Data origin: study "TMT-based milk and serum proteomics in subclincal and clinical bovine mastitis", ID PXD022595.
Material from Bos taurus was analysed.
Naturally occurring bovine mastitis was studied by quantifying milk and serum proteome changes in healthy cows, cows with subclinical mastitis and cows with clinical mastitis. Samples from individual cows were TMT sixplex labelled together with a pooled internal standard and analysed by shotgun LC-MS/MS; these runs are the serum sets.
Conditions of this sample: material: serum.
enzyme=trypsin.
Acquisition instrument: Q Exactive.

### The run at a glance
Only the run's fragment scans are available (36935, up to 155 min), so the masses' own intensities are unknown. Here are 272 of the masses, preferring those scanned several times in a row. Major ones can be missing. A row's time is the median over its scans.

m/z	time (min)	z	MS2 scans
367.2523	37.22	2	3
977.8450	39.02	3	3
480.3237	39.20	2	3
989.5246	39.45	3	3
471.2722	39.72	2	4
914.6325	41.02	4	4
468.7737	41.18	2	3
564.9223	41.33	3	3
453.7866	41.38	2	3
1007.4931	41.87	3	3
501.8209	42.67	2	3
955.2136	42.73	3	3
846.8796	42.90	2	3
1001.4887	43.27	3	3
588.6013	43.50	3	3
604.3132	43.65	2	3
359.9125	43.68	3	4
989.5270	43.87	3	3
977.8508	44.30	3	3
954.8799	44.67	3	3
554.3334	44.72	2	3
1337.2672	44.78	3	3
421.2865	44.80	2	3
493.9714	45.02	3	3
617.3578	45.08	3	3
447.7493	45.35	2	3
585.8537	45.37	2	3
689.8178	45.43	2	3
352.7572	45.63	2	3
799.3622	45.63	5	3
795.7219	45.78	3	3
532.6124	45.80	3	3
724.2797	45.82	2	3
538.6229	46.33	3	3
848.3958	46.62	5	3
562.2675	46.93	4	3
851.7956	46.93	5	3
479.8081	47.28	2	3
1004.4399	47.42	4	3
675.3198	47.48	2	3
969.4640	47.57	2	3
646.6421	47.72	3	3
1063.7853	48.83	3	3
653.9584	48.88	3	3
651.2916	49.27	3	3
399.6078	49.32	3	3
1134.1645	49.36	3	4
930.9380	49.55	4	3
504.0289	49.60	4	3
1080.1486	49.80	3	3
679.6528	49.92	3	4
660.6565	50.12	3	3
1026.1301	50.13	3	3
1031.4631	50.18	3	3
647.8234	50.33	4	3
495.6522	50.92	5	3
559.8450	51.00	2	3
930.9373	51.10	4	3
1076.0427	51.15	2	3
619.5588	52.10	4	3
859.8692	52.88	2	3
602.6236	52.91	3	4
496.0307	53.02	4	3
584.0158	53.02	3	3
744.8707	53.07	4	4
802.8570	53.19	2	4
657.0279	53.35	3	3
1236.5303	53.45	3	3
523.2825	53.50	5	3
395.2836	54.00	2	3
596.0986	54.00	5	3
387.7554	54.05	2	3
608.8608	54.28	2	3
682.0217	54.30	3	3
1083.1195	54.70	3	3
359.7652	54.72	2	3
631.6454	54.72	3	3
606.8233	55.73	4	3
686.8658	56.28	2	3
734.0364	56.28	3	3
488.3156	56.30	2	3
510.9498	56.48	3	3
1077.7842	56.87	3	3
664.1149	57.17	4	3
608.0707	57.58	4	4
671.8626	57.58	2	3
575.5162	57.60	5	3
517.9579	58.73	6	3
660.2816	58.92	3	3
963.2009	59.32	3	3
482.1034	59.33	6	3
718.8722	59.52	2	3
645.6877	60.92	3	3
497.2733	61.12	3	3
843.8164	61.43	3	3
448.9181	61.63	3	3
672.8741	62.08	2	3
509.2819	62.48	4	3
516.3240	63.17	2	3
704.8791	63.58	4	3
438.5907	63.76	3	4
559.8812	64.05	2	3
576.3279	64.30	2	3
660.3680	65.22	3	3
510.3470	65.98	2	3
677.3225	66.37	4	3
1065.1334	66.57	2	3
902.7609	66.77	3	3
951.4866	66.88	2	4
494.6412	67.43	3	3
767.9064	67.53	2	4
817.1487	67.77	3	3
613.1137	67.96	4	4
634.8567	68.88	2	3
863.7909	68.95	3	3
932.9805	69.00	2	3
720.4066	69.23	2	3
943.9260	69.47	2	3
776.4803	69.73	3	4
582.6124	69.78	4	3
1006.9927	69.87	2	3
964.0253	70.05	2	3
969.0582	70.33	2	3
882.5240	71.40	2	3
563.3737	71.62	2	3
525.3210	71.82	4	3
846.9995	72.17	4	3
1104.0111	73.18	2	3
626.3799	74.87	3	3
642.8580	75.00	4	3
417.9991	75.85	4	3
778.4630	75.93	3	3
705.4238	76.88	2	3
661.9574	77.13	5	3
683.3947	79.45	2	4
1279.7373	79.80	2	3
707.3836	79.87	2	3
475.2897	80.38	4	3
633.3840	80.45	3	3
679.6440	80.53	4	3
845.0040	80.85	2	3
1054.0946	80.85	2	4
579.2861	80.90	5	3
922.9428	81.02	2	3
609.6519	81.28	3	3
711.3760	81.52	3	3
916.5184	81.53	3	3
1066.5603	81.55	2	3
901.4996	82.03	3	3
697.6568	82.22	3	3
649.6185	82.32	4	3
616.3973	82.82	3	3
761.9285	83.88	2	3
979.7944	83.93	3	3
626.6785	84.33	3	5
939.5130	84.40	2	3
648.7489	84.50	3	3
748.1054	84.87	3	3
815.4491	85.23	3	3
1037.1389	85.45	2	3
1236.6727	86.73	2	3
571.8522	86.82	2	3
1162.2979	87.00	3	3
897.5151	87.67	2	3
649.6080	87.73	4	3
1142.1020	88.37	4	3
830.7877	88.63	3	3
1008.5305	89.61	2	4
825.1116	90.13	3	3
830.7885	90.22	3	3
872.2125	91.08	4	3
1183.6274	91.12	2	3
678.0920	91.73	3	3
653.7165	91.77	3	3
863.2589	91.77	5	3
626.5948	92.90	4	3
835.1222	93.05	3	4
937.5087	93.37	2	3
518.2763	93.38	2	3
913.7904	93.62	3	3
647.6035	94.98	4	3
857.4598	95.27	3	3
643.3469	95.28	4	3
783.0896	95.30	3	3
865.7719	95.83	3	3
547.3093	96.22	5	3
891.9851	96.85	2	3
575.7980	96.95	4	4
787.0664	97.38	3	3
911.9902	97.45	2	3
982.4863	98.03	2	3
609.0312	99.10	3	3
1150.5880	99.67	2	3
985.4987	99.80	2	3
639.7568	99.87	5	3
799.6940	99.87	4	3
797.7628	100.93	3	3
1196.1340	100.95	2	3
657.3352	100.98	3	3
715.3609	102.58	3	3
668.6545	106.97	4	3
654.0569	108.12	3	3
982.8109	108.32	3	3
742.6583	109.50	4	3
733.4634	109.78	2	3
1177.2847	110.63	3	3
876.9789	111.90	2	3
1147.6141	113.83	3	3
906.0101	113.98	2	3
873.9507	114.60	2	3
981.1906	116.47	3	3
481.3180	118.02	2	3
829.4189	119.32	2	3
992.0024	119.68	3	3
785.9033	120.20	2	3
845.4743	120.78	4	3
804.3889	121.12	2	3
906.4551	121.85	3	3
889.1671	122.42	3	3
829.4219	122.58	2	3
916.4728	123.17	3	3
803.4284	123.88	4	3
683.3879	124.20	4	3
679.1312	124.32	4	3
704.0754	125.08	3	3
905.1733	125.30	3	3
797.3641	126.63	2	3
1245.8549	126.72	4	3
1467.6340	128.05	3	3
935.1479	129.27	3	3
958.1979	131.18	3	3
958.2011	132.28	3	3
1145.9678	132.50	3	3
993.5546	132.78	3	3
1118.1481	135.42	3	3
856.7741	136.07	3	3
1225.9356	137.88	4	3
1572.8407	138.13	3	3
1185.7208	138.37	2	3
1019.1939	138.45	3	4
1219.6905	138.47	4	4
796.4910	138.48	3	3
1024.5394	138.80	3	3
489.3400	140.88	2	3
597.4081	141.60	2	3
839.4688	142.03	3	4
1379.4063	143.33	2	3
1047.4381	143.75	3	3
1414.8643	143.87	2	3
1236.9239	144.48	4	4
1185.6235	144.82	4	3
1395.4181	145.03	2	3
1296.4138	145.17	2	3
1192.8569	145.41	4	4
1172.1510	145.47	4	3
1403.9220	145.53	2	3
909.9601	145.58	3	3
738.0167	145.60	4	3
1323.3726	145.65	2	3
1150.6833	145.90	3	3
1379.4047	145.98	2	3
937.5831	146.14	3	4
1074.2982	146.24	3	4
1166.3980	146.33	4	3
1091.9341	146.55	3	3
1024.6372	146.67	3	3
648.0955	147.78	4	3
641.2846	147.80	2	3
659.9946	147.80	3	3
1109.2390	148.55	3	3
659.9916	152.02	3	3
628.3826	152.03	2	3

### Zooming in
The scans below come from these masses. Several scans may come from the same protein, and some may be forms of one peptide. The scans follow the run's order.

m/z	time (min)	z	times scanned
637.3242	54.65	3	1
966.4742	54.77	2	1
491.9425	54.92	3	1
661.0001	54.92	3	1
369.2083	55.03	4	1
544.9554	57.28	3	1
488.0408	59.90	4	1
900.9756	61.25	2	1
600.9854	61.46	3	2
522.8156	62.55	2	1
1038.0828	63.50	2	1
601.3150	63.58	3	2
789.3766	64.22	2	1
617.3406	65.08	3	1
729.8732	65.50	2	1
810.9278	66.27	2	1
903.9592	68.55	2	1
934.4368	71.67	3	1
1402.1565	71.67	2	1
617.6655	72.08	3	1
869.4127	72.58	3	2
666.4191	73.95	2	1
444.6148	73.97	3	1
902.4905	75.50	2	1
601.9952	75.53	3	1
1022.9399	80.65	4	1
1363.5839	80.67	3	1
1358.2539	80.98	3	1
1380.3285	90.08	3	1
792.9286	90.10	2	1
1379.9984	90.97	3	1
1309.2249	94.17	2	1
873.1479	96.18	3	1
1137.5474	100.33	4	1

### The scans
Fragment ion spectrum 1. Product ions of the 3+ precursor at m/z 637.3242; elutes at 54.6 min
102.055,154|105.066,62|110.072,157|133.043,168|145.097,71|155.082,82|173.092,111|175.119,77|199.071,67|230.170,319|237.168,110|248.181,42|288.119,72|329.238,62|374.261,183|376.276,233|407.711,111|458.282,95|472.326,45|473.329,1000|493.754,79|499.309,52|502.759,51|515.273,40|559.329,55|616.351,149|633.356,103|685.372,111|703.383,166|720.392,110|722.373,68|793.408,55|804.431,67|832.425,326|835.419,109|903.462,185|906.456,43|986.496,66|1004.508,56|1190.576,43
Annotation: y(1) 376.276 | y(2) 473.329 | y(2)++ 237.168 | y(3) 633.356 | y(4) 720.392 | y(5) 835.419 | y(6) 906.456 | b(1) 329.238 | b(2) 458.282 | b(3) 559.329 | b(4) 616.351 | b(5) 703.383 | b(6) 832.425 | b(7) 903.462 | b(8) 1004.508 | b(10) 1190.576 | b(5)-H2O 685.372 | b(8)-H2O 986.496 | a(6) 804.431 | internal-AT-CO 145.097 | internal-AT-H2O 155.082 | internal-AT 173.092 | internal-ETG 288.119 | imm E 102.055 | imm C(cam) 133.043 | intact tag 230.170
Potential peptides:
1) [TMT6plex]-VETGSEATADSC[Carbamidomethyl]PK[TMT6plex] (very strong)
From: Haptoglobin (HP, Q2TBU0)

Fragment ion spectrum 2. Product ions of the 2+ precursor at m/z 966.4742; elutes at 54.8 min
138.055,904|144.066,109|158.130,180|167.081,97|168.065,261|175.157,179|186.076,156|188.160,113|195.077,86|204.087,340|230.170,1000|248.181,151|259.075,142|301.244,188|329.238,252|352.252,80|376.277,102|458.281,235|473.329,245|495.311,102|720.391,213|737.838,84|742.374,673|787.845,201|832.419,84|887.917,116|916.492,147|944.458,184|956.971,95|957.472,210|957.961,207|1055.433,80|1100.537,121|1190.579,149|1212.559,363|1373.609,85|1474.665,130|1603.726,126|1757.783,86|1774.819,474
Compared with scan 1, this peptide measures about 21.98 Da heavier. The peaks in common include scan 1's b(1), b(2), b(6), y(1), y(2) and y(4). Moved by the same mass: scan 1's b(10) to 1212.559.
Annotation: y(1) 376.277 | y(2) 473.329 | y(4) 720.391 | y(11) 1373.609 | y(12) 1474.665 | y(12)++ 737.838 | y(13) 1603.726 | b(1) 329.238 | b(2) 458.281 | b(6) 832.419 | b(10) 1212.559 | a(1) 301.244 | prec-H2O++ 957.472 | prec-NH3++ 957.961 | intact tag 230.170
Potential peptides:
1) [TMT6plex]-VETGSEATADSC[Carbamidomethyl]PK[TMT6plex] with a sodium ion in place of a proton (+21.982 Da) (unlocalised) (strong)
From: Haptoglobin (HP, Q2TBU0)

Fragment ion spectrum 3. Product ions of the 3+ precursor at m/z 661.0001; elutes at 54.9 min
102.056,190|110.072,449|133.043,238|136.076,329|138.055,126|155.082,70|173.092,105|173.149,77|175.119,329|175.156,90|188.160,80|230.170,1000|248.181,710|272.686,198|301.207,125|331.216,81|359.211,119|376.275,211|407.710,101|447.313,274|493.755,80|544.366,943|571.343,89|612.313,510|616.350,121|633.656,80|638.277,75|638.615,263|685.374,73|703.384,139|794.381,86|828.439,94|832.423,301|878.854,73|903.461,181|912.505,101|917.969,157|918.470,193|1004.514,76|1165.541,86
Compared with scan 1, the neutral mass is about 71.03 Da heavier. Recurring here: scan 1's b(4), b(5), b(6), b(7) and b(8). Shifted by that mass, divided by the ion's charge: scan 1's y(1) to 447.313 (y(2) here), y(2) to 544.366 (y(3) here), y(2)++ to 272.686 (y(3)++ here).
Annotation: y(2) 447.313 | y(3) 544.366 | y(3)++ 272.686 | b(4) 616.350 | b(5) 703.384 | b(6) 832.423 | b(7) 903.461 | b(8) 1004.514 | b(5)-H2O 685.374 | imm E 102.056 | imm C(cam) 133.043 | intact tag 230.170
Potential peptides:
1) [TMT6plex]-VETGSEATADSC[Carbamidomethyl]PK[TMT6plex]A (very strong)
From: Haptoglobin (HP, Q2TBU0)

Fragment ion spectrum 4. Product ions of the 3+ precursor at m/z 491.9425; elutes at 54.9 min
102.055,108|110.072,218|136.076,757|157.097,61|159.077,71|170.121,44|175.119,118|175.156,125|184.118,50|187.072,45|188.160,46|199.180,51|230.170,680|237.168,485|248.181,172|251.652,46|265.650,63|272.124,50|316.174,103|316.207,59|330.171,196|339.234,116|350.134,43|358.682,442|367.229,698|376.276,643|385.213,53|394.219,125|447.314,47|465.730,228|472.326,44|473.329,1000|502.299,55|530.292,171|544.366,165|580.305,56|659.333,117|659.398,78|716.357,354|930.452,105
Annotation: y(1) 376.276 | y(2) 473.329 | y(2)++ 237.168 | y(3) 544.366 | y(4) 659.398 | b(1) 367.229 | b(1)++ 184.118 | b(2) 530.292 | b(2)++ 265.650 | b(3) 659.333 | b(3)++ 330.171 | b(4) 716.357 | b(4)++ 358.682 | b(6) 930.452 | b(6)++ 465.730 | a(1) 339.234 | a(2) 502.299 | internal-GV 157.097 | internal-EG-CO 159.077 | internal-EG 187.072 | internal-GVD 272.124 | internal-YEG 350.134 | imm E 102.055 | imm H 110.072 | imm Y 136.076 | intact tag 230.170
Potential peptides:
1) [TMT6plex]-HYEGVDAPK[TMT6plex] (very strong)
From: Haptoglobin (HP, Q2TBU0)

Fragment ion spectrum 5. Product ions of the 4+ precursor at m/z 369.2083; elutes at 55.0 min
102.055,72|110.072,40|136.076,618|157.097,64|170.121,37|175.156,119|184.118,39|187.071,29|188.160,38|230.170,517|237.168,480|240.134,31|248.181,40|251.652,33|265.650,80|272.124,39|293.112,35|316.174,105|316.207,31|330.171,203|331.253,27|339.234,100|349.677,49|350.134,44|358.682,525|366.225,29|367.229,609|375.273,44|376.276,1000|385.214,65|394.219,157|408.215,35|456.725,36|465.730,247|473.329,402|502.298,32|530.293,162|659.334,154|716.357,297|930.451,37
Same neutral mass as scan 4, at another charge and at about the same time. The peaks in common include scan 4's b(3)++, b(4), b(4)++, b(6), b(6)++, y(1), y(2) and y(2)++.
Annotation: y(1) 376.276 | y(2) 473.329 | y(2)++ 237.168 | b(1) 367.229 | b(1)++ 184.118 | b(2) 530.293 | b(2)++ 265.650 | b(3) 659.334 | b(3)++ 330.171 | b(4) 716.357 | b(4)++ 358.682 | b(5)++ 408.215 | b(6) 930.451 | b(6)++ 465.730 | b(4)-H2O++ 349.677 | b(6)-H2O++ 456.725 | a(1) 339.234 | a(2) 502.298 | internal-GV 157.097 | internal-EG 187.071 | internal-GVD 272.124 | internal-YE 293.112 | internal-YEG 350.134 | imm E 102.055 | imm H 110.072 | imm Y 136.076 | intact tag 230.170
Potential peptides:
1) [TMT6plex]-HYEGVDAPK[TMT6plex] (very strong)
From: Haptoglobin (HP, Q2TBU0)

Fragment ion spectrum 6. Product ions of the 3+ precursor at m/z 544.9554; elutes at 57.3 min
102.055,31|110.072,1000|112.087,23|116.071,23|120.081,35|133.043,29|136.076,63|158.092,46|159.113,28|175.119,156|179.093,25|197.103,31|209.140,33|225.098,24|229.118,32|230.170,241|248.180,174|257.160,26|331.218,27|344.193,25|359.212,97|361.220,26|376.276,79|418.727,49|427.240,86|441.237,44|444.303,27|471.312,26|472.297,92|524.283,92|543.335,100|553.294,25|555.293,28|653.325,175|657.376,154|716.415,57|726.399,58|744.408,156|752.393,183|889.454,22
Annotation: y(1) 175.119 | y(3) 361.220 | y(4) 524.283 | y(5) 653.325 | y(6) 752.393 | y(7) 889.454 | b(1) 359.212 | b(2) 472.297 | b(3) 543.335 | b(4) 657.376 | b(5) 744.408 | b(6)++ 441.237 | b(8)++ 555.293 | y(1)-NH3 158.092 | y(2)-NH3 257.160 | y(3)-NH3 344.193 | b(5)-H2O 726.399 | a(1) 331.218 | a(2) 444.303 | a(5) 716.415 | internal-SH-CO 197.103 | internal-SH 225.098 | internal-VE 229.118 | imm E 102.055 | imm H 110.072 | imm R-NH3 112.087 | imm Y 136.076 | intact tag 230.170
Potential peptides:
1) [TMT6plex]-EIANSHVEYSVR (very strong)
From: Haptoglobin (HP, Q2TBU0)

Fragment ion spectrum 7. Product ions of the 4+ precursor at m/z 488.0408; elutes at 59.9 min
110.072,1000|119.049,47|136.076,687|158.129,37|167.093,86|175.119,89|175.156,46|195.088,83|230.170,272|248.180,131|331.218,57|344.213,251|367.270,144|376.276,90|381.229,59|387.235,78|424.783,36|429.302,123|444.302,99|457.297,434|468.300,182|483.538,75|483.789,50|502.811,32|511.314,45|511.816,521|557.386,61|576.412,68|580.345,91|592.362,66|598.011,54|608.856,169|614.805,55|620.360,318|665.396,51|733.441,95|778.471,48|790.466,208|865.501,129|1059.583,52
Annotation: y(1) 376.276 | y(2)++ 367.270 | y(3)++ 424.783 | y(4)++ 468.300 | y(5)++ 511.816 | y(6)++ 580.345 | y(6)+++ 387.235 | y(7)++ 608.856 | y(8)++ 665.396 | b(1) 344.213 | b(2) 457.297 | b(3) 620.360 | b(4) 733.441 | b(5) 790.466 | y(5)-H2O++ 502.811 | a(2) 429.302 | a(3) 592.362 | prec-H2O++++ 483.538 | prec-NH3++++ 483.789 | internal-GH-CO 167.093 | internal-GH 195.088 | imm H 110.072 | imm Y 136.076 | intact tag 230.170
Potential peptides:
1) [TMT6plex]-NLYLGHSSDK[TMT6plex]K[TMT6plex] (very strong)
From: Haptoglobin (HP, Q2TBU0)

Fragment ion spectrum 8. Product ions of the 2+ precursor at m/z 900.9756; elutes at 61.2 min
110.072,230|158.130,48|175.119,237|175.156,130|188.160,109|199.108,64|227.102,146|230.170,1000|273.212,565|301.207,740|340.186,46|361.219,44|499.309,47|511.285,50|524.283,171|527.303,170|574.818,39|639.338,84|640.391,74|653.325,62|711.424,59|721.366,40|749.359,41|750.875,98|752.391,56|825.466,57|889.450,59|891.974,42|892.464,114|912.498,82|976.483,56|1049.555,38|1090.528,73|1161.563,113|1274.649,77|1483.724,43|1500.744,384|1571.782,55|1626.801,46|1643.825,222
Relative to scan 6, this peptide measures about 168.09 Da heavier. The peaks in common include that scan's y(1), y(3), y(4), y(5), y(6) and y(7). Moved by the same mass: scan 6's b(1) to 527.303 (b(3) here), b(2) to 640.391 (b(4) here), b(3) to 711.424 (b(5) here), b(4) to 825.466 (b(6) here), b(5) to 912.498 (b(7) here).
Annotation: y(1) 175.119 | y(3) 361.219 | y(4) 524.283 | y(5) 653.325 | y(6) 752.391 | y(7) 889.450 | y(8) 976.483 | y(9) 1090.528 | y(10) 1161.563 | y(11) 1274.649 | y(13) 1500.744 | y(13)++ 750.875 | b(1) 301.207 | b(3) 527.303 | b(4) 640.391 | b(5) 711.424 | b(6) 825.466 | b(7) 912.498 | b(8) 1049.555 | b(9)++ 574.818 | b(10)++ 639.338 | y(13)-NH3 1483.724 | a(1) 273.212 | a(3) 499.309 | prec-H2O++ 891.974 | prec-NH3++ 892.464 | internal-PE-CO 199.108 | internal-PE 227.102 | internal-PEI 340.186 | imm H 110.072 | intact tag 230.170
Potential peptides:
1) [TMT6plex]-APEIANSHVEYSVR (very strong)
From: Haptoglobin (HP, Q2TBU0)

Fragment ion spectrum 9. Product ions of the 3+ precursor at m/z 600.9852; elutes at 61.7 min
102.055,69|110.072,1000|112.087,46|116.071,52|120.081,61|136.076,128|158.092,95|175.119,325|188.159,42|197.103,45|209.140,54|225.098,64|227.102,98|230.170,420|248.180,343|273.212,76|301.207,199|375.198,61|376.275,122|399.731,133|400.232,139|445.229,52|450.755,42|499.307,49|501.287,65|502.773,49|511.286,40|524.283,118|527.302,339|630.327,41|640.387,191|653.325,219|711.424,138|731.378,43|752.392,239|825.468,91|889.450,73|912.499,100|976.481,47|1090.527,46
The same neutral mass as scan 8, in a different charge state and at about the same time. Recurring here: that scan's b(7), y(1), y(4), y(5), y(6), y(7), y(8) and y(9).
Annotation: y(1) 175.119 | y(4) 524.283 | y(5) 653.325 | y(6) 752.392 | y(7) 889.450 | y(7)++ 445.229 | y(8) 976.481 | y(9) 1090.527 | b(1) 301.207 | b(3) 527.302 | b(4) 640.387 | b(5) 711.424 | b(6) 825.468 | b(7) 912.499 | y(1)-NH3 158.092 | b(10)-H2O++ 630.327 | a(1) 273.212 | a(3) 499.307 | internal-SH-CO 197.103 | internal-SH 225.098 | internal-PE 227.102 | imm E 102.055 | imm H 110.072 | imm R-NH3 112.087 | imm Y 136.076 | intact tag 230.170
Potential peptides:
1) [TMT6plex]-APEIANSHVEYSVR (very strong)
From: Haptoglobin (HP, Q2TBU0)

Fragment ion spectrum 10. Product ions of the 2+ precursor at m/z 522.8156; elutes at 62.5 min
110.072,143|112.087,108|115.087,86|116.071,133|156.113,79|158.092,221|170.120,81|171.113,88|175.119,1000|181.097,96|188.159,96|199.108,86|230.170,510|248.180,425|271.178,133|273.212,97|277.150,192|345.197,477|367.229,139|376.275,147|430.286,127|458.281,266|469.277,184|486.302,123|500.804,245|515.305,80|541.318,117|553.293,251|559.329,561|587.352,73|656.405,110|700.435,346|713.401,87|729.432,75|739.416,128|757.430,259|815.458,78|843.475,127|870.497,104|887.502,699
Annotation: y(1) 175.119 | y(4) 486.302 | y(5) 587.352 | y(6) 700.435 | b(1) 345.197 | b(2) 458.281 | b(3) 559.329 | b(5) 757.430 | y(1)-NH3 158.092 | y(2)-NH3 271.178 | y(4)-NH3 469.277 | b(3)-H2O 541.318 | b(5)-H2O 739.416 | a(2) 430.286 | a(5) 729.432 | internal-TP-CO 171.113 | internal-TP-H2O 181.097 | internal-TP 199.108 | imm R-NH3 112.087 | intact tag 230.170
Potential peptides:
1) [TMT6plex]-DITPTLR (very strong)
From: Haptoglobin (HP, Q2TBU0)

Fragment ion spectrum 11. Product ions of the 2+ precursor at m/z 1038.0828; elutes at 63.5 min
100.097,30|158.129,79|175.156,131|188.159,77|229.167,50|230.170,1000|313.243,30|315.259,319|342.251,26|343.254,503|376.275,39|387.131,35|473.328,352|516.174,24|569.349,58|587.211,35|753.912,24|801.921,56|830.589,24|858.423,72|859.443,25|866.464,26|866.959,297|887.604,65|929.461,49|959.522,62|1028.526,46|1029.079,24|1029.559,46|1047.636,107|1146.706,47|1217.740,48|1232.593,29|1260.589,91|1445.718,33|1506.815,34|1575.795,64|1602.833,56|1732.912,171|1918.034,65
Annotation: y(1) 376.275 | y(2) 473.328 | y(3) 830.589 | y(4) 887.604 | y(5) 1047.636 | y(6) 1146.706 | y(7) 1217.740 | y(9) 1506.815 | y(9)++ 753.912 | y(11) 1732.912 | y(11)++ 866.959 | b(1) 343.254 | b(3) 569.349 | b(5) 858.423 | b(6) 929.461 | b(7) 1028.526 | b(10) 1602.833 | b(10)++ 801.921 | a(1) 315.259 | prec-H2O++ 1029.079 | internal-PEC[Carbamidomethyl] 387.131 | internal-PEC[Carbamidomethyl]E 516.174 | internal-PEC[Carbamidomethyl]EA 587.211 | intact tag 230.170
Potential peptides:
1) [TMT6plex]-LPEC[Carbamidomethyl]EAVC[Carbamidomethyl]GK[TMT6plex]PK[TMT6plex] (very strong)
From: Haptoglobin (HP, Q2TBU0)

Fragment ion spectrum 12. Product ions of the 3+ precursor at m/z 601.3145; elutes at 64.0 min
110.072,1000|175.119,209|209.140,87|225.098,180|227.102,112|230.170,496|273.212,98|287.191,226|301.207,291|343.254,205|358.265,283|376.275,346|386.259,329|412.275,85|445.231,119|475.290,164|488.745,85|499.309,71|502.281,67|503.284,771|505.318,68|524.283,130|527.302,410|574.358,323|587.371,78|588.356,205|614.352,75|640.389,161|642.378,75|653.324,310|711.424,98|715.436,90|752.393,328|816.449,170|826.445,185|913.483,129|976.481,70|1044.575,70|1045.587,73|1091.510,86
Against scan 8, the neutral mass is about 0.99 Da heavier. The peaks in common include that scan's b(3), b(4), b(5), y(1), y(4), y(5), y(6) and y(8). Shifted by that mass: that scan's b(6) to 826.445, b(7) to 913.483, y(9) to 1091.510.
Annotation: y(1) 175.119 | y(4) 524.283 | y(5) 653.324 | y(6) 752.393 | y(7)++ 445.231 | y(8) 976.481 | y(8)++ 488.745 | y(9) 1091.510 | b(1) 301.207 | b(3) 527.302 | b(4) 640.389 | b(5) 711.424 | b(6) 826.445 | b(7) 913.483 | a(1) 273.212 | a(3) 499.309 | internal-SH 225.098 | internal-PE 227.102 | imm H 110.072 | intact tag 230.170
Potential peptides:
1) [TMT6plex]-APEIAN[Deamidated]SHVEYSVR (very strong)
From: Haptoglobin (HP, Q2TBU0)

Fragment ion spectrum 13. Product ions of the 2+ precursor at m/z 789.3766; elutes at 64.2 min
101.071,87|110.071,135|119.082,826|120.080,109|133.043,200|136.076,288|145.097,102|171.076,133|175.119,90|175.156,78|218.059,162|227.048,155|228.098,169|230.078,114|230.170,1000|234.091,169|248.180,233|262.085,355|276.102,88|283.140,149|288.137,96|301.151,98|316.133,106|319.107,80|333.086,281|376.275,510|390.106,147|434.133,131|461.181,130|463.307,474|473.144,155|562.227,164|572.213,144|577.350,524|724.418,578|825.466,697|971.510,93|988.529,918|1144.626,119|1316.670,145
Annotation: y(1) 376.275 | y(2) 463.307 | y(3) 577.350 | y(4) 724.418 | y(5) 825.466 | y(6) 988.529 | y(8) 1144.626 | y(10) 1316.670 | b(2) 262.085 | b(3) 319.107 | b(4) 434.133 | y(6)-NH3 971.510 | b(5)-H2O 473.144 | b(6)-H2O 572.213 | a(2) 234.091 | internal-C[Carbamidomethyl]G 218.059 | internal-GDG 230.078 | internal-C[Carbamidomethyl]GD 333.086 | internal-C[Carbamidomethyl]GDG 390.106 | imm F 120.080 | imm C(cam) 133.043 | imm Y 136.076 | intact tag 230.170
Potential peptides:
1) TC[Carbamidomethyl]GDGVYTFNSK[TMT6plex] (very strong)
From: Haptoglobin (HP, Q2TBU0)

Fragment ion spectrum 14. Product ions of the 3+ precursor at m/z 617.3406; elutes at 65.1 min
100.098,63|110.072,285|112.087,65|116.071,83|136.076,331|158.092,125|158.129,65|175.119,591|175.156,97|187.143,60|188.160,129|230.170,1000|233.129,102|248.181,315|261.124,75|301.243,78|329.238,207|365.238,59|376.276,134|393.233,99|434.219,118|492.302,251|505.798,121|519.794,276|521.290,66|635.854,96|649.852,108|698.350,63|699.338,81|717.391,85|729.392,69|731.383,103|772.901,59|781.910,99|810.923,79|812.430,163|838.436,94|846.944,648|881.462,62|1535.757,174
Annotation: y(1) 175.119 | y(6) 812.430 | y(9)++ 729.392 | b(1) 393.233 | b(2) 521.290 | b(4)++ 519.794 | b(6)++ 649.852 | b(7)++ 731.383 | b(8)++ 781.910 | y(1)-NH3 158.092 | y(5)-NH3 698.350 | b(8)-H2O++ 772.901 | a(1) 365.238 | imm R-NH3 112.087 | imm Y 136.076 | intact tag 230.170
Potential peptides:
1) [TMT6plex]-YQC[Carbamidomethyl]K[TMT6plex]PYYTLR (very strong)
From: Haptoglobin (HP, Q2TBU0)

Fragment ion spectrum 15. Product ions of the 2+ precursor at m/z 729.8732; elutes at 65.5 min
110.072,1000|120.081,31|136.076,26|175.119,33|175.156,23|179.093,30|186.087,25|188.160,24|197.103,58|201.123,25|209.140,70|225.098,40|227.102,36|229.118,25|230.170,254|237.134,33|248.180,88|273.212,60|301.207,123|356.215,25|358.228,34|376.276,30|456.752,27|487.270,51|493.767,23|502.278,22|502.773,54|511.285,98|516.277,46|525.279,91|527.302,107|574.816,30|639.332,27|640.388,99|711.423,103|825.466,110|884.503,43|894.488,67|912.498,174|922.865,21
Compared with scan 9, the neutral mass is about 342.20 Da lighter. The peaks in common include that scan's b(1), b(3), b(4), b(5), b(6) and b(7).
Annotation: b(1) 301.207 | b(3) 527.302 | b(4) 640.388 | b(5) 711.423 | b(6) 825.466 | b(7) 912.498 | b(8)++ 525.279 | b(9)++ 574.816 | b(10)++ 639.332 | b(7)-H2O 894.488 | b(8)-H2O++ 516.277 | a(1) 273.212 | a(7) 884.503 | internal-AN 186.087 | internal-SH-CO 197.103 | internal-VE-CO 201.123 | internal-HV-CO 209.140 | internal-SH 225.098 | internal-PE 227.102 | internal-VE 229.118 | internal-HV 237.134 | imm H 110.072 | imm Y 136.076 | intact tag 230.170
Potential peptides:
1) [TMT6plex]-APEIANSHVEY (very strong)
From: Haptoglobin (HP, Q2TBU0)

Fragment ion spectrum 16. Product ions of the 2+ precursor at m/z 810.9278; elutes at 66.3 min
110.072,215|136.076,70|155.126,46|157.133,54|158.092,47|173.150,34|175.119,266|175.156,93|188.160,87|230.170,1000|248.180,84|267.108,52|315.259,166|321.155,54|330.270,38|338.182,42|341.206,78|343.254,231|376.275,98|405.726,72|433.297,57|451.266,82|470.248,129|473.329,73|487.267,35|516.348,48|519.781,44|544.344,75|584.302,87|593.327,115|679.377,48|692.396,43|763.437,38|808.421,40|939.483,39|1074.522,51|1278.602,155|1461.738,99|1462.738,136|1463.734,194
Compared with scan 11, the neutral mass is about 454.31 Da lighter. Shared peaks include scan 11's b(1) and y(1). Moved by the same mass: that scan's y(4) to 433.297 (y(2) here), y(5) to 593.327 (y(3) here), y(6) to 692.396 (y(4) here), y(7) to 763.437 (y(5) here), y(11) to 1278.602 (y(9) here).
Annotation: y(1) 376.275 | y(2) 433.297 | y(3) 593.327 | y(4) 692.396 | y(5) 763.437 | y(9) 1278.602 | b(1) 343.254 | a(1) 315.259 | intact tag 230.170
Potential peptides:
1) [TMT6plex]-LPEC[Carbamidomethyl]EAVC[Carbamidomethyl]GK[TMT6plex] (very strong)
From: Haptoglobin (HP, Q2TBU0)

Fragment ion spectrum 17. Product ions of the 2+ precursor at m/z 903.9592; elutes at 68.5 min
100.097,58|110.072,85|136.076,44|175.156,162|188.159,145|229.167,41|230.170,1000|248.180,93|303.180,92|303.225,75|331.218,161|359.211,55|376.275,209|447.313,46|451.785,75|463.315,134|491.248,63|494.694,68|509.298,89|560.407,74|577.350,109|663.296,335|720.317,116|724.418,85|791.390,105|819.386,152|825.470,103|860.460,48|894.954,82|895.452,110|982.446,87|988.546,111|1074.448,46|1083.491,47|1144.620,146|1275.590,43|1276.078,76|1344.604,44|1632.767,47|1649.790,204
Against scan 13, the neutral mass is about 229.17 Da heavier. Shared peaks include scan 13's y(1), y(3), y(4), y(5) and y(8). Moved by the same mass: scan 13's b(2) to 491.248, b(4) to 663.296.
Annotation: y(1) 376.275 | y(3) 577.350 | y(4) 724.418 | y(5) 825.470 | y(8) 1144.620 | b(1) 331.218 | b(2) 491.248 | b(4) 663.296 | b(5) 720.317 | b(6) 819.386 | b(7) 982.446 | b(8) 1083.491 | b(10) 1344.604 | a(1) 303.225 | a(6) 791.390 | prec-H2O++ 894.954 | prec-NH3++ 895.452 | imm Y 136.076 | intact tag 230.170
Potential peptides:
1) [TMT6plex]-TC[Carbamidomethyl]GDGVYTFNSK[TMT6plex] (very strong)
From: Haptoglobin (HP, Q2TBU0)

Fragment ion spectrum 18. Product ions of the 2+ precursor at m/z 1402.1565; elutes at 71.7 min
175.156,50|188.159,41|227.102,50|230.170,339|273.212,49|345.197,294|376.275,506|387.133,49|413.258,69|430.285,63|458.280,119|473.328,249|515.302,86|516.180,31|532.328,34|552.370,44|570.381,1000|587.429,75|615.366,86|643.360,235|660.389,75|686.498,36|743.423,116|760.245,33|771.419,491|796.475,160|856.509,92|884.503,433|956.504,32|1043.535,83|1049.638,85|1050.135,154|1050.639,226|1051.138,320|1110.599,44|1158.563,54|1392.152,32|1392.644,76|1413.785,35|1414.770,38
Annotation: y(1) 376.275 | y(2) 473.328 | y(3) 570.381 | y(5) 796.475 | y(6) 956.504 | y(7) 1043.535 | y(8) 1158.563 | b(1) 345.197 | b(2) 458.280 | b(3) 515.302 | b(4) 643.360 | b(5) 771.419 | b(6) 884.503 | b(8) 1110.599 | y(3)-H2O 552.370 | a(2) 430.285 | a(4) 615.366 | a(5) 743.423 | a(6) 856.509 | prec-H2O++ 1392.152 | prec-NH3++ 1392.644 | internal-PE 227.102 | internal-PEC[Carbamidomethyl] 387.133 | internal-PEC[Carbamidomethyl]EED 760.245 | intact tag 230.170
Potential peptides:
1) [TMT6plex]-DIGQQLPEC[Carbamidomethyl]EEDDSC[Carbamidomethyl]PEPPK[TMT6plex] via the M+2 peak (very strong)
From: Haptoglobin (HP, Q2TBU0)

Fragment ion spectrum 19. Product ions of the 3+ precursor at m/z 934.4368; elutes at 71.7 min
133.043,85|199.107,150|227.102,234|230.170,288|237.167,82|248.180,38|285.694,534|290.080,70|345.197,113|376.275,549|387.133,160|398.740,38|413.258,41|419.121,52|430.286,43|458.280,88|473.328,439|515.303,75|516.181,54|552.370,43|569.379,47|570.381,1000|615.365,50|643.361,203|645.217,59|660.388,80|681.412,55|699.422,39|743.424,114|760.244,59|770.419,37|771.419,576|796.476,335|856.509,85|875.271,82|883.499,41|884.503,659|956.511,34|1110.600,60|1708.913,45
Annotation: y(1) 376.275 | y(2) 473.328 | y(2)++ 237.167 | y(3) 570.381 | y(3)++ 285.694 | y(4) 699.422 | y(5) 796.476 | y(5)++ 398.740 | y(6) 956.511 | b(1) 345.197 | b(2) 458.280 | b(3) 515.303 | b(4) 643.361 | b(5) 771.419 | b(6) 884.503 | b(8) 1110.600 | y(3)-H2O 552.370 | y(4)-H2O 681.412 | a(2) 430.286 | a(4) 615.365 | a(5) 743.424 | a(6) 856.509 | internal-PE-CO 199.107 | internal-PE 227.102 | internal-EC[Carbamidomethyl] 290.080 | internal-PEC[Carbamidomethyl] 387.133 | internal-EC[Carbamidomethyl]E 419.121 | internal-PEC[Carbamidomethyl]EE 645.217 | internal-PEC[Carbamidomethyl]EED 760.244 | imm C(cam) 133.043 | intact tag 230.170
Potential peptides:
1) [TMT6plex]-DIGQQLPEC[Carbamidomethyl]EEDDSC[Carbamidomethyl]PEPPK[TMT6plex] (very strong)
From: Haptoglobin (HP, Q2TBU0)

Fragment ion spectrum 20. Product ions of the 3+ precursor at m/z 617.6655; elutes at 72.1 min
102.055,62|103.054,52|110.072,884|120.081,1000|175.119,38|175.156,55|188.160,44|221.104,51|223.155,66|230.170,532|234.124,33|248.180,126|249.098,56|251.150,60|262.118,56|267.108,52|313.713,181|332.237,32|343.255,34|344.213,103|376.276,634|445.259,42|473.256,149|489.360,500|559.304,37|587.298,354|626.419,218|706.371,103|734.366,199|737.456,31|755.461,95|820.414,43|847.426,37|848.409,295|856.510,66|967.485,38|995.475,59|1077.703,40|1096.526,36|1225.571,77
Annotation: y(1) 376.276 | y(2) 489.360 | y(3) 626.419 | y(3)++ 313.713 | y(4) 755.461 | y(5) 856.510 | b(1) 344.213 | b(2) 473.256 | b(3) 587.298 | b(4) 734.366 | b(5) 848.409 | b(6) 995.475 | b(7) 1096.526 | b(8) 1225.571 | y(4)-H2O 737.456 | a(2) 445.259 | a(4) 706.371 | a(5) 820.414 | a(6) 967.485 | internal-HL-CO 223.155 | internal-NF-CO 234.124 | internal-EH-H2O 249.098 | internal-HL 251.150 | internal-NF 262.118 | internal-EH 267.108 | imm E 102.055 | imm H 110.072 | imm F 120.081 | intact tag 230.170
Potential peptides:
1) [TMT6plex]-NENFNFTEHLK[TMT6plex] (very strong)
From: Haptoglobin (HP, Q2TBU0)

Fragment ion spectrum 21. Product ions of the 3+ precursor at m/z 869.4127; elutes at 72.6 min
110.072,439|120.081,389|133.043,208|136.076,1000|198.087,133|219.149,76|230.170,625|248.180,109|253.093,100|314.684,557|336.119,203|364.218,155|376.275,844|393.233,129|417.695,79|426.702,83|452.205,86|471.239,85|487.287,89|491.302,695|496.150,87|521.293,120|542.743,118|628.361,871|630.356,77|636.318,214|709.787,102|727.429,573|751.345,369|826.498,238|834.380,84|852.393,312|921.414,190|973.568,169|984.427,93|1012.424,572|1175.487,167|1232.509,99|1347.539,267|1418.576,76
Annotation: y(1) 376.275 | y(2) 491.302 | y(3) 628.361 | y(3)++ 314.684 | y(4) 727.429 | y(4)++ 364.218 | y(5) 826.498 | y(6) 973.568 | y(6)++ 487.287 | y(10)++ 630.356 | b(1) 393.233 | b(2) 521.293 | b(3) 636.318 | b(4) 751.345 | b(5) 852.393 | b(6) 1012.424 | b(7) 1175.487 | b(8) 1232.509 | b(9) 1347.539 | b(10) 1418.576 | b(5)-H2O 834.380 | a(6) 984.427 | internal-HD 253.093 | internal-YGD 336.119 | internal-C[Carbamidomethyl]YGD 496.150 | imm H 110.072 | imm F 120.081 | imm C(cam) 133.043 | imm Y 136.076 | intact tag 230.170
Potential peptides:
1) [TMT6plex]-YQDDTC[Carbamidomethyl]YGDAGSAFVVHDK[TMT6plex] (very strong)
From: Haptoglobin (HP, Q2TBU0)

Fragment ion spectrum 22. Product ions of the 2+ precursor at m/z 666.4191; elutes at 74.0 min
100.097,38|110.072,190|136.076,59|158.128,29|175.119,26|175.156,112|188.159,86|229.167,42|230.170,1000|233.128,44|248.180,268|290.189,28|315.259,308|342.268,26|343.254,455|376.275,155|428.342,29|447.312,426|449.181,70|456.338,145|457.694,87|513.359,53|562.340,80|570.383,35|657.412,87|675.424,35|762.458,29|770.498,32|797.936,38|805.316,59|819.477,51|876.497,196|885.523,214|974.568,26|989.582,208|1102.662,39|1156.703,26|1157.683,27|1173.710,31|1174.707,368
Annotation: y(1) 376.275 | y(2) 447.312 | y(3) 562.340 | y(4) 675.424 | y(5) 762.458 | y(6) 819.477 | y(7) 876.497 | y(8) 989.582 | b(1) 343.254 | b(2) 456.338 | b(3) 513.359 | b(4) 570.383 | b(5) 657.412 | b(6) 770.498 | b(7) 885.523 | a(1) 315.259 | a(2) 428.342 | intact tag 230.170
Potential peptides:
1) [TMT6plex]-IIGGSLDAK[TMT6plex] (very strong)
From: Haptoglobin (HP, Q2TBU0)

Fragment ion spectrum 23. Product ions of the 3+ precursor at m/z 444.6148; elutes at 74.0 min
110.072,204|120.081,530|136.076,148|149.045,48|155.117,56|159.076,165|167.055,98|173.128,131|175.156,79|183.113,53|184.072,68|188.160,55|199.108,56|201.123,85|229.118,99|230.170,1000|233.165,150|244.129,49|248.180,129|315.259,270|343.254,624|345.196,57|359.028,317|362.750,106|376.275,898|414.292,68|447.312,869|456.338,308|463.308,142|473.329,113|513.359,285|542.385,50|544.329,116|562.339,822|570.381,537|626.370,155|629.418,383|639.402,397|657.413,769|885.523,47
The same neutral mass as scan 22, in a different charge state and at about the same time. Shared peaks include that scan's b(2), b(3), b(4), b(5), b(7), y(1), y(2) and y(3).
Annotation: y(1) 376.275 | y(2) 447.312 | y(3) 562.339 | b(1) 343.254 | b(2) 456.338 | b(3) 513.359 | b(4) 570.381 | b(5) 657.413 | b(7) 885.523 | y(3)-H2O 544.329 | b(5)-H2O 639.402 | a(1) 315.259 | a(4) 542.385 | a(5) 629.418 | internal-SL-CO 173.128 | internal-SL-H2O 183.113 | internal-SL 201.123 | internal-LD 229.118 | intact tag 230.170
Potential peptides:
1) [TMT6plex]-IIGGSLDAK[TMT6plex] (very strong)
From: Haptoglobin (HP, Q2TBU0)

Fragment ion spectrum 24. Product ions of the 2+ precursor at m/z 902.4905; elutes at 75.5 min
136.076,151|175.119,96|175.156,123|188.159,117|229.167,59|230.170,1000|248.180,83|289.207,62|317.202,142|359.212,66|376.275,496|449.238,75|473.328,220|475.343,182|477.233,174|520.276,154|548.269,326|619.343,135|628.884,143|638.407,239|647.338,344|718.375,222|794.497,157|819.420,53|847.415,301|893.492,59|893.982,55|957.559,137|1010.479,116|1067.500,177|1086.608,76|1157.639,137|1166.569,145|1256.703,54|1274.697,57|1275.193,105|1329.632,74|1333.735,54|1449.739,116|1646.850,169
Annotation: y(1) 376.275 | y(2) 475.343 | y(3) 638.407 | y(5) 794.497 | y(6) 957.559 | y(7) 1086.608 | y(8) 1157.639 | y(9) 1256.703 | b(1) 317.202 | b(2) 477.233 | b(3) 548.269 | b(4) 647.338 | b(5) 718.375 | b(6) 847.415 | b(7) 1010.479 | b(8) 1067.500 | b(9) 1166.569 | b(10) 1329.632 | a(1) 289.207 | a(2) 449.238 | a(3) 520.276 | a(4) 619.343 | a(6) 819.420 | prec-NH3++ 893.982 | imm Y 136.076 | intact tag 230.170
Potential peptides:
1) [TMT6plex]-SC[Carbamidomethyl]AVAEYGVYVK[TMT6plex] (very strong)
From: Haptoglobin (HP, Q2TBU0)

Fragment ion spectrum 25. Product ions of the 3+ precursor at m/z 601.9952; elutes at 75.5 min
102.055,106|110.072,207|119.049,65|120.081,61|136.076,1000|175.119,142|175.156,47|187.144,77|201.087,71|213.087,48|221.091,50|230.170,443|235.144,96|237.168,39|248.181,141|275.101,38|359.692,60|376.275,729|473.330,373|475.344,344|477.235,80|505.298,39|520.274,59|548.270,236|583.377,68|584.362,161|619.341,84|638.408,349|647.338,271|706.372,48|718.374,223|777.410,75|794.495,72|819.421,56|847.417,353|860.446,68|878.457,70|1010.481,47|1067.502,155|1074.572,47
Same neutral mass as scan 24, in a different charge state and at about the same time. Recurring here: that scan's b(5), b(6), b(7), b(8), y(1), y(2), y(3) and y(5).
Annotation: y(1) 376.275 | y(2) 475.344 | y(3) 638.408 | y(5) 794.495 | b(2) 477.235 | b(3) 548.270 | b(4) 647.338 | b(5) 718.374 | b(6) 847.417 | b(7) 1010.481 | b(8) 1067.502 | a(3) 520.274 | a(6) 819.421 | internal-AE 201.087 | internal-YG 221.091 | imm E 102.055 | imm Y 136.076 | intact tag 230.170
Potential peptides:
1) [TMT6plex]-SC[Carbamidomethyl]AVAEYGVYVK[TMT6plex] (very strong)
From: Haptoglobin (HP, Q2TBU0)
Likely co-fragmented peptide: [TMT6plex]-FQNSATLTIQPK[TMT6plex] (3+, m/z 602.69): y(2) 473.330 | b(2) 505.298 | b(3) 619.341 | b(4) 706.372 | b(5) 777.410 | b(6) 878.457

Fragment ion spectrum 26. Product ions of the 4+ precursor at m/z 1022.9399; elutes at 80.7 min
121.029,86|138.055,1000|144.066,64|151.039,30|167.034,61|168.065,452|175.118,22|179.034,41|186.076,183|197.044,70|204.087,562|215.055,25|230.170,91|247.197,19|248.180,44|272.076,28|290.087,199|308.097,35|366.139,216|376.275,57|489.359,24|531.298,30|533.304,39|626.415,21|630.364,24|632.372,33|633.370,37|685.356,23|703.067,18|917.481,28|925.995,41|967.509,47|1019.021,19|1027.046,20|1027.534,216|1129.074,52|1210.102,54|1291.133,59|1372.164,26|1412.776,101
Annotation: y(1) 376.275 | y(2) 489.359 | y(3) 626.415 | ox HexNAc fragment 138.055 | ox HexNAc fragment 144.066 | ox HexNAc-2H2O 168.065 | ox HexNAc-H2O 186.076 | ox HexNAc 204.087 | ox NeuGc-H2O 290.087 | ox NeuGc 308.097 | ox HexHexNAc 366.139 | Y1+++ 685.356 | Y0++ 925.995 | Y1++ 1027.534 | Y2++ 1129.074 | Y3++ 1210.102 | Y4++ 1291.133 | Y5++ 1372.164 | intact tag 230.170
Potential peptides:
1) [TMT6plex]-NENFN[Glycan:HexNAc4Hex5NeuGc2]FTEHLK[TMT6plex] via the M+1 peak (strong)
From: Haptoglobin (HP, Q2TBU0)

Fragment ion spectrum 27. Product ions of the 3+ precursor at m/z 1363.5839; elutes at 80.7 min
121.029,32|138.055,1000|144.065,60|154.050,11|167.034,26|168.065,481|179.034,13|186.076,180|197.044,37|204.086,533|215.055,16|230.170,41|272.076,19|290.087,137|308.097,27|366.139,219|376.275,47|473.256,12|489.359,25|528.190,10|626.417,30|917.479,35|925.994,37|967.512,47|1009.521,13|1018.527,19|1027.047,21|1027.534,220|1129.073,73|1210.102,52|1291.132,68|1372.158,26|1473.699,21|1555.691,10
Annotation: y(1) 376.275 | y(2) 489.359 | y(3) 626.417 | b(2) 473.256 | ox HexNAc fragment 138.055 | ox HexNAc fragment 144.065 | ox HexNAc-2H2O 168.065 | ox HexNAc-H2O 186.076 | ox HexNAc 204.086 | ox NeuGc-H2O 290.087 | ox NeuGc 308.097 | ox HexHexNAc 366.139 | ox Hex2HexNAc 528.190 | Y0++ 925.994 | Y1++ 1027.534 | Y2++ 1129.073 | Y3++ 1210.102 | Y4++ 1291.132 | Y5++ 1372.158 | intact tag 230.170
Potential peptides:
1) [TMT6plex]-NENFN[Glycan:HexNAc4Hex5NeuGc2]FTEHLK[TMT6plex] via the M+1 peak (strong)
From: Haptoglobin (HP, Q2TBU0)

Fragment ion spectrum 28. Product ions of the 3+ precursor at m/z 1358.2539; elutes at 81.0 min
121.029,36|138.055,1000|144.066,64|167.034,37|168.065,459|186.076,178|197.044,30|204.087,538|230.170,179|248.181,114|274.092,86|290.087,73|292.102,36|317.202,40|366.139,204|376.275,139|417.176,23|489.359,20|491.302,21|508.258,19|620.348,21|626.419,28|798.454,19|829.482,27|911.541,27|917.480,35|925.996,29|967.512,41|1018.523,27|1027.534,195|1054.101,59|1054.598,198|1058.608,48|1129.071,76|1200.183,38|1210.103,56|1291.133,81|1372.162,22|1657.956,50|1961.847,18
Annotation: y(1) 376.275 | y(2) 489.359 | y(3) 626.419 | ox HexNAc fragment 138.055 | ox HexNAc fragment 144.066 | ox HexNAc-2H2O 168.065 | ox HexNAc-H2O 186.076 | ox HexNAc 204.087 | ox NeuAc-H2O 274.092 | ox NeuGc-H2O 290.087 | ox NeuAc 292.102 | ox HexHexNAc 366.139 | Y0++ 925.996 | Y1++ 1027.534 | Y2++ 1129.071 | Y3++ 1210.103 | Y4++ 1291.133 | Y5++ 1372.162 | intact tag 230.170
Potential peptides:
1) [TMT6plex]-NENFN[Glycan:HexNAc4Hex5NeuAc1NeuGc1]FTEHLK[TMT6plex] via the M+1 peak (strong)
From: Haptoglobin (HP, Q2TBU0)

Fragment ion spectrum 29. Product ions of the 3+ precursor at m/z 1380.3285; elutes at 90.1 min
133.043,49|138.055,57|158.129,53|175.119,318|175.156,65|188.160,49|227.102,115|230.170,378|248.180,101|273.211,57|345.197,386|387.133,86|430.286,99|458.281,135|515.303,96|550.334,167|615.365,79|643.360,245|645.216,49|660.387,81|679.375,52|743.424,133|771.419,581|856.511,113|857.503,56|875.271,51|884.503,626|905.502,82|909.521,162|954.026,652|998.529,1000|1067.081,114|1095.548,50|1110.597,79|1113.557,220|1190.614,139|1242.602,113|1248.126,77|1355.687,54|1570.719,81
Annotation: y(1) 175.119 | y(4) 550.334 | y(5) 679.375 | y(8) 998.529 | y(9) 1113.557 | y(10) 1242.602 | y(11) 1355.687 | y(13)++ 905.502 | y(14)++ 954.026 | y(16)++ 1067.081 | y(18)++ 1190.614 | y(19)++ 1248.126 | b(1) 345.197 | b(2) 458.281 | b(3) 515.303 | b(4) 643.360 | b(5) 771.419 | b(6) 884.503 | b(8) 1110.597 | b(23)++ 1570.719 | y(9)-H2O 1095.548 | a(2) 430.286 | a(4) 615.365 | a(5) 743.424 | a(6) 856.511 | internal-PE 227.102 | internal-PEC[Carbamidomethyl] 387.133 | internal-PEC[Carbamidomethyl]EE 645.216 | internal-PPK[TMT6plex]IEN[Deamidated] 909.521 | imm C(cam) 133.043 | intact tag 230.170
Potential peptides:
1) [TMT6plex]-DIGQQLPEC[Carbamidomethyl]EEDDSC[Carbamidomethyl]PEPPK[TMT6plex]IEN[Deamidated]GYVEYLVR via the M+1 peak (strong)
From: Haptoglobin (HP, Q2TBU0)

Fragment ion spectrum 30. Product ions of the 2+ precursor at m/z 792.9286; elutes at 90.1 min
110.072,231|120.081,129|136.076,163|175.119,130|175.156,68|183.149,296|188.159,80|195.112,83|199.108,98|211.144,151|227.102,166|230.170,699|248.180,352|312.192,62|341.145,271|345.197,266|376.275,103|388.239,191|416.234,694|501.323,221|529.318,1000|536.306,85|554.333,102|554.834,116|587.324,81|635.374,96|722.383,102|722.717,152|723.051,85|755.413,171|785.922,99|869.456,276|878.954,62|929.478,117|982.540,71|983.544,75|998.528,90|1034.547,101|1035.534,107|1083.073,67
Annotation: y(1) 175.119 | y(8) 998.528 | b(3) 587.324 | b(7) 1035.534 | imm Y 136.076 | intact tag 230.170
Potential peptides:
1) [TMT6plex]-IEN[Deamidated]GYVEYLVR (very weak)
From: Haptoglobin (HP, Q2TBU0), if the peptide is right

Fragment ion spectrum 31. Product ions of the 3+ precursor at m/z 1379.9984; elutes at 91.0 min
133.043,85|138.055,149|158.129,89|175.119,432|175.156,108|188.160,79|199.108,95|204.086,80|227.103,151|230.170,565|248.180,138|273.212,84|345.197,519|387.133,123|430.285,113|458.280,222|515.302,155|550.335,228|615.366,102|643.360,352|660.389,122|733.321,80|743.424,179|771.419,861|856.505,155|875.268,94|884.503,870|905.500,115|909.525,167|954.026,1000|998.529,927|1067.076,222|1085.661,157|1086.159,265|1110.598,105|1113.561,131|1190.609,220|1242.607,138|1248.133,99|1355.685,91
Compared with scan 19, the neutral mass is about 1336.68 Da heavier. Recurring here: that scan's b(1), b(2), b(3), b(4), b(5), b(6) and b(8). Moved by the same mass, divided by the ion's charge: scan 19's y(2)++ to 905.500 (y(13)++ here), y(3)++ to 954.026 (y(14)++ here), y(5)++ to 1067.076 (y(16)++ here).
Annotation: y(1) 175.119 | y(4) 550.335 | y(8) 998.529 | y(9) 1113.561 | y(10) 1242.607 | y(11) 1355.685 | y(13)++ 905.500 | y(14)++ 954.026 | y(16)++ 1067.076 | y(18)++ 1190.609 | b(1) 345.197 | b(2) 458.280 | b(3) 515.302 | b(4) 643.360 | b(5) 771.419 | b(6) 884.503 | b(8) 1110.598 | a(2) 430.285 | a(4) 615.366 | a(5) 743.424 | a(6) 856.505 | internal-PE-CO 199.108 | internal-PE 227.103 | internal-PEC[Carbamidomethyl] 387.133 | internal-PPK[TMT6plex]IEN[Deamidated] 909.525 | imm C(cam) 133.043 | intact tag 230.170
Potential peptides:
1) [TMT6plex]-DIGQQLPEC[Carbamidomethyl]EEDDSC[Carbamidomethyl]PEPPK[TMT6plex]IEN[Deamidated]GYVEYLVR (very strong)
From: Haptoglobin (HP, Q2TBU0)

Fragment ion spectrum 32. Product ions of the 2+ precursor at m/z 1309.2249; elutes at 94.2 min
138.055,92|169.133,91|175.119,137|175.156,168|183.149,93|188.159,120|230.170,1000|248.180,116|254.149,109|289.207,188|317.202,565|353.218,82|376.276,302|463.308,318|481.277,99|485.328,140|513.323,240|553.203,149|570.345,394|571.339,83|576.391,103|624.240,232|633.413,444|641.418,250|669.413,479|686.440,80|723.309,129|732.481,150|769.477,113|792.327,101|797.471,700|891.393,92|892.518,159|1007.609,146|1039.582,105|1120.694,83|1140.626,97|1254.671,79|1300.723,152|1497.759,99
Annotation: y(1) 376.276 | y(2) 463.308 | y(3) 576.391 | y(4) 633.413 | y(5) 732.481 | y(6) 892.518 | y(7) 1039.582 | y(8) 1140.626 | y(9) 1254.671 | y(11) 1497.759 | b(1) 317.202 | b(3) 513.323 | b(4) 570.345 | b(5) 669.413 | b(6) 797.471 | b(8) 1007.609 | b(9) 1120.694 | a(1) 289.207 | a(3) 485.328 | a(5) 641.418 | a(6) 769.477 | internal-PVG 254.149 | internal-PVGV 353.218 | internal-PVGVQ 481.277 | intact tag 230.170
Potential peptides:
1) [TMT6plex]-SPVGVQPILNENTFC[Carbamidomethyl]VGLSK[TMT6plex] (very strong)
From: Haptoglobin (HP, Q2TBU0)

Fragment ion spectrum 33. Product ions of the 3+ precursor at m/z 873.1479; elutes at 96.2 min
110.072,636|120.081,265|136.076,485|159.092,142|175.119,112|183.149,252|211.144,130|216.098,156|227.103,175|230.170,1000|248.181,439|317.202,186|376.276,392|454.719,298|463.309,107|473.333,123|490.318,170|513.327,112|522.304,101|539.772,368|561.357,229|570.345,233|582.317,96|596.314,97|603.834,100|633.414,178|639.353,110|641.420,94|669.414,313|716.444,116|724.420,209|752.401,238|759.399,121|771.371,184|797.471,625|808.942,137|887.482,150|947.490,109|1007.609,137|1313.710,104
Same neutral mass as scan 32, at another charge, but 2 min later. Shared peaks include that scan's b(3), b(4), b(5), b(6), b(8), y(1), y(2) and y(4).
Annotation: y(1) 376.276 | y(2) 463.309 | y(4) 633.414 | b(1) 317.202 | b(3) 513.327 | b(4) 570.345 | b(5) 669.414 | b(6) 797.471 | b(8) 1007.609 | a(5) 641.420 | imm F 120.081 | intact tag 230.170
Potential peptides:
1) [TMT6plex]-SPVGVQPILNENTFC[Carbamidomethyl]VGLSK[TMT6plex] (strong)
From: Haptoglobin (HP, Q2TBU0)

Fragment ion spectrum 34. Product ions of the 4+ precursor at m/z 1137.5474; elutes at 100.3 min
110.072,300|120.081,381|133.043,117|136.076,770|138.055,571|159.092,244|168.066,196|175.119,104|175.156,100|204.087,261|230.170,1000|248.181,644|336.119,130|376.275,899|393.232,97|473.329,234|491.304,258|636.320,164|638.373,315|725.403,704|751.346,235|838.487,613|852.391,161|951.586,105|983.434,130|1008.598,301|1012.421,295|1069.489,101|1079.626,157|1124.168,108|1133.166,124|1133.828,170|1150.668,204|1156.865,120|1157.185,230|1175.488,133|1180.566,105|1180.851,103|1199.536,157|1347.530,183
Compared with scan 21, the neutral mass is about 1940.94 Da heavier. The peaks in common include scan 21's b(3), b(4), b(5), b(6), b(7), b(9), y(1) and y(2).
Annotation: y(1) 376.275 | y(2) 491.304 | y(3) 638.373 | y(4) 725.403 | y(5) 838.487 | y(6) 951.586 | y(7) 1008.598 | y(8) 1079.626 | y(9) 1150.668 | b(1) 393.232 | b(3) 636.320 | b(4) 751.346 | b(5) 852.391 | b(6) 1012.421 | b(7) 1175.488 | b(9) 1347.530 | b(25)+++ 1133.166 | b(26)+++ 1156.865 | b(28)+++ 1199.536 | internal-YGD 336.119 | imm H 110.072 | imm F 120.081 | imm C(cam) 133.043 | imm Y 136.076 | imm W 159.092 | intact tag 230.170
Potential peptides:
1) [TMT6plex]-YQDDTC[Carbamidomethyl]YGDAGSAFVVHDK[TMT6plex]EDDTWYAAGILSFDK[TMT6plex] (strong)
From: Haptoglobin (HP, Q2TBU0)

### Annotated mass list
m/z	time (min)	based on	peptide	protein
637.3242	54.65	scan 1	[TMT6plex]-VETGSEATADSC[Carbamidomethyl]PK[TMT6plex]	HP
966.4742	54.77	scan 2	[TMT6plex]-VETGSEATADSC[Carbamidomethyl]PK[TMT6plex] with a sodium ion in place of a proton (+21.982 Da) (unlocalised)	HP
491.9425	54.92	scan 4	[TMT6plex]-HYEGVDAPK[TMT6plex]	HP
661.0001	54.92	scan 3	[TMT6plex]-VETGSEATADSC[Carbamidomethyl]PK[TMT6plex]A	HP
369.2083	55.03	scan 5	[TMT6plex]-HYEGVDAPK[TMT6plex]	HP
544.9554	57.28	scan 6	[TMT6plex]-EIANSHVEYSVR	HP
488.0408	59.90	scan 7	[TMT6plex]-NLYLGHSSDK[TMT6plex]K[TMT6plex]	HP
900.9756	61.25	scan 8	[TMT6plex]-APEIANSHVEYSVR	HP
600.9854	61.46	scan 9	[TMT6plex]-APEIANSHVEYSVR	HP
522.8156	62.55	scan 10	[TMT6plex]-DITPTLR	HP
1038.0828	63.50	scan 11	[TMT6plex]-LPEC[Carbamidomethyl]EAVC[Carbamidomethyl]GK[TMT6plex]PK[TMT6plex]	HP
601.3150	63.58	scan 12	[TMT6plex]-APEIAN[Deamidated]SHVEYSVR	HP
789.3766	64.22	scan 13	TC[Carbamidomethyl]GDGVYTFNSK[TMT6plex]	HP
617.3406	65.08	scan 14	[TMT6plex]-YQC[Carbamidomethyl]K[TMT6plex]PYYTLR	HP
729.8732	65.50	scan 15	[TMT6plex]-APEIANSHVEY	HP
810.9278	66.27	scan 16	[TMT6plex]-LPEC[Carbamidomethyl]EAVC[Carbamidomethyl]GK[TMT6plex]	HP
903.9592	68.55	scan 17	[TMT6plex]-TC[Carbamidomethyl]GDGVYTFNSK[TMT6plex]	HP
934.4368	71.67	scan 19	[TMT6plex]-DIGQQLPEC[Carbamidomethyl]EEDDSC[Carbamidomethyl]PEPPK[TMT6plex]	HP
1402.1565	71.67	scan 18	[TMT6plex]-DIGQQLPEC[Carbamidomethyl]EEDDSC[Carbamidomethyl]PEPPK[TMT6plex] via the M+2 peak	HP
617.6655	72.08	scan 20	[TMT6plex]-NENFNFTEHLK[TMT6plex]	HP
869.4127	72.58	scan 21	[TMT6plex]-YQDDTC[Carbamidomethyl]YGDAGSAFVVHDK[TMT6plex]	HP
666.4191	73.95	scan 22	[TMT6plex]-IIGGSLDAK[TMT6plex]	HP
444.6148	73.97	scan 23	[TMT6plex]-IIGGSLDAK[TMT6plex]	HP
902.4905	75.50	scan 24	[TMT6plex]-SC[Carbamidomethyl]AVAEYGVYVK[TMT6plex]	HP
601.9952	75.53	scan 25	[TMT6plex]-SC[Carbamidomethyl]AVAEYGVYVK[TMT6plex]	HP
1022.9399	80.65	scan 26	[TMT6plex]-NENFN[Glycan:HexNAc4Hex5NeuGc2]FTEHLK[TMT6plex] via the M+1 peak	HP
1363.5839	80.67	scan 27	[TMT6plex]-NENFN[Glycan:HexNAc4Hex5NeuGc2]FTEHLK[TMT6plex] via the M+1 peak	HP
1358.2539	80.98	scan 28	[TMT6plex]-NENFN[Glycan:HexNAc4Hex5NeuAc1NeuGc1]FTEHLK[TMT6plex] via the M+1 peak	HP
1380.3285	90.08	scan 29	[TMT6plex]-DIGQQLPEC[Carbamidomethyl]EEDDSC[Carbamidomethyl]PEPPK[TMT6plex]IEN[Deamidated]GYVEYLVR via the M+1 peak	HP
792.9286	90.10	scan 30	[TMT6plex]-IEN[Deamidated]GYVEYLVR (only a guess)	HP, if the peptide is right
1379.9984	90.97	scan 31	[TMT6plex]-DIGQQLPEC[Carbamidomethyl]EEDDSC[Carbamidomethyl]PEPPK[TMT6plex]IEN[Deamidated]GYVEYLVR	HP
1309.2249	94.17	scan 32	[TMT6plex]-SPVGVQPILNENTFC[Carbamidomethyl]VGLSK[TMT6plex]	HP
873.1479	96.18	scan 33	[TMT6plex]-SPVGVQPILNENTFC[Carbamidomethyl]VGLSK[TMT6plex]	HP
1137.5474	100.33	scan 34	[TMT6plex]-YQDDTC[Carbamidomethyl]YGDAGSAFVVHDK[TMT6plex]EDDTWYAAGILSFDK[TMT6plex]	HP

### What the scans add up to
- Scans 1, 2, 3, 4, 5, 6, 7, 8, 9, 10, 11, 12, 13, 14, 15, 16, 17, 18, 19, 20, 21, 22, 23, 24, 25, 26, 27, 28, 29, 31, 32, 33 and 34: 20 peptides of Haptoglobin (HP, Q2TBU0). These scans cover residues 19-46, 73-125, 137-148, 157-165, 198-208, 211-217, 282-292, 307-315 and 321-386 of its 401 residues. Scan 30 may belong here too.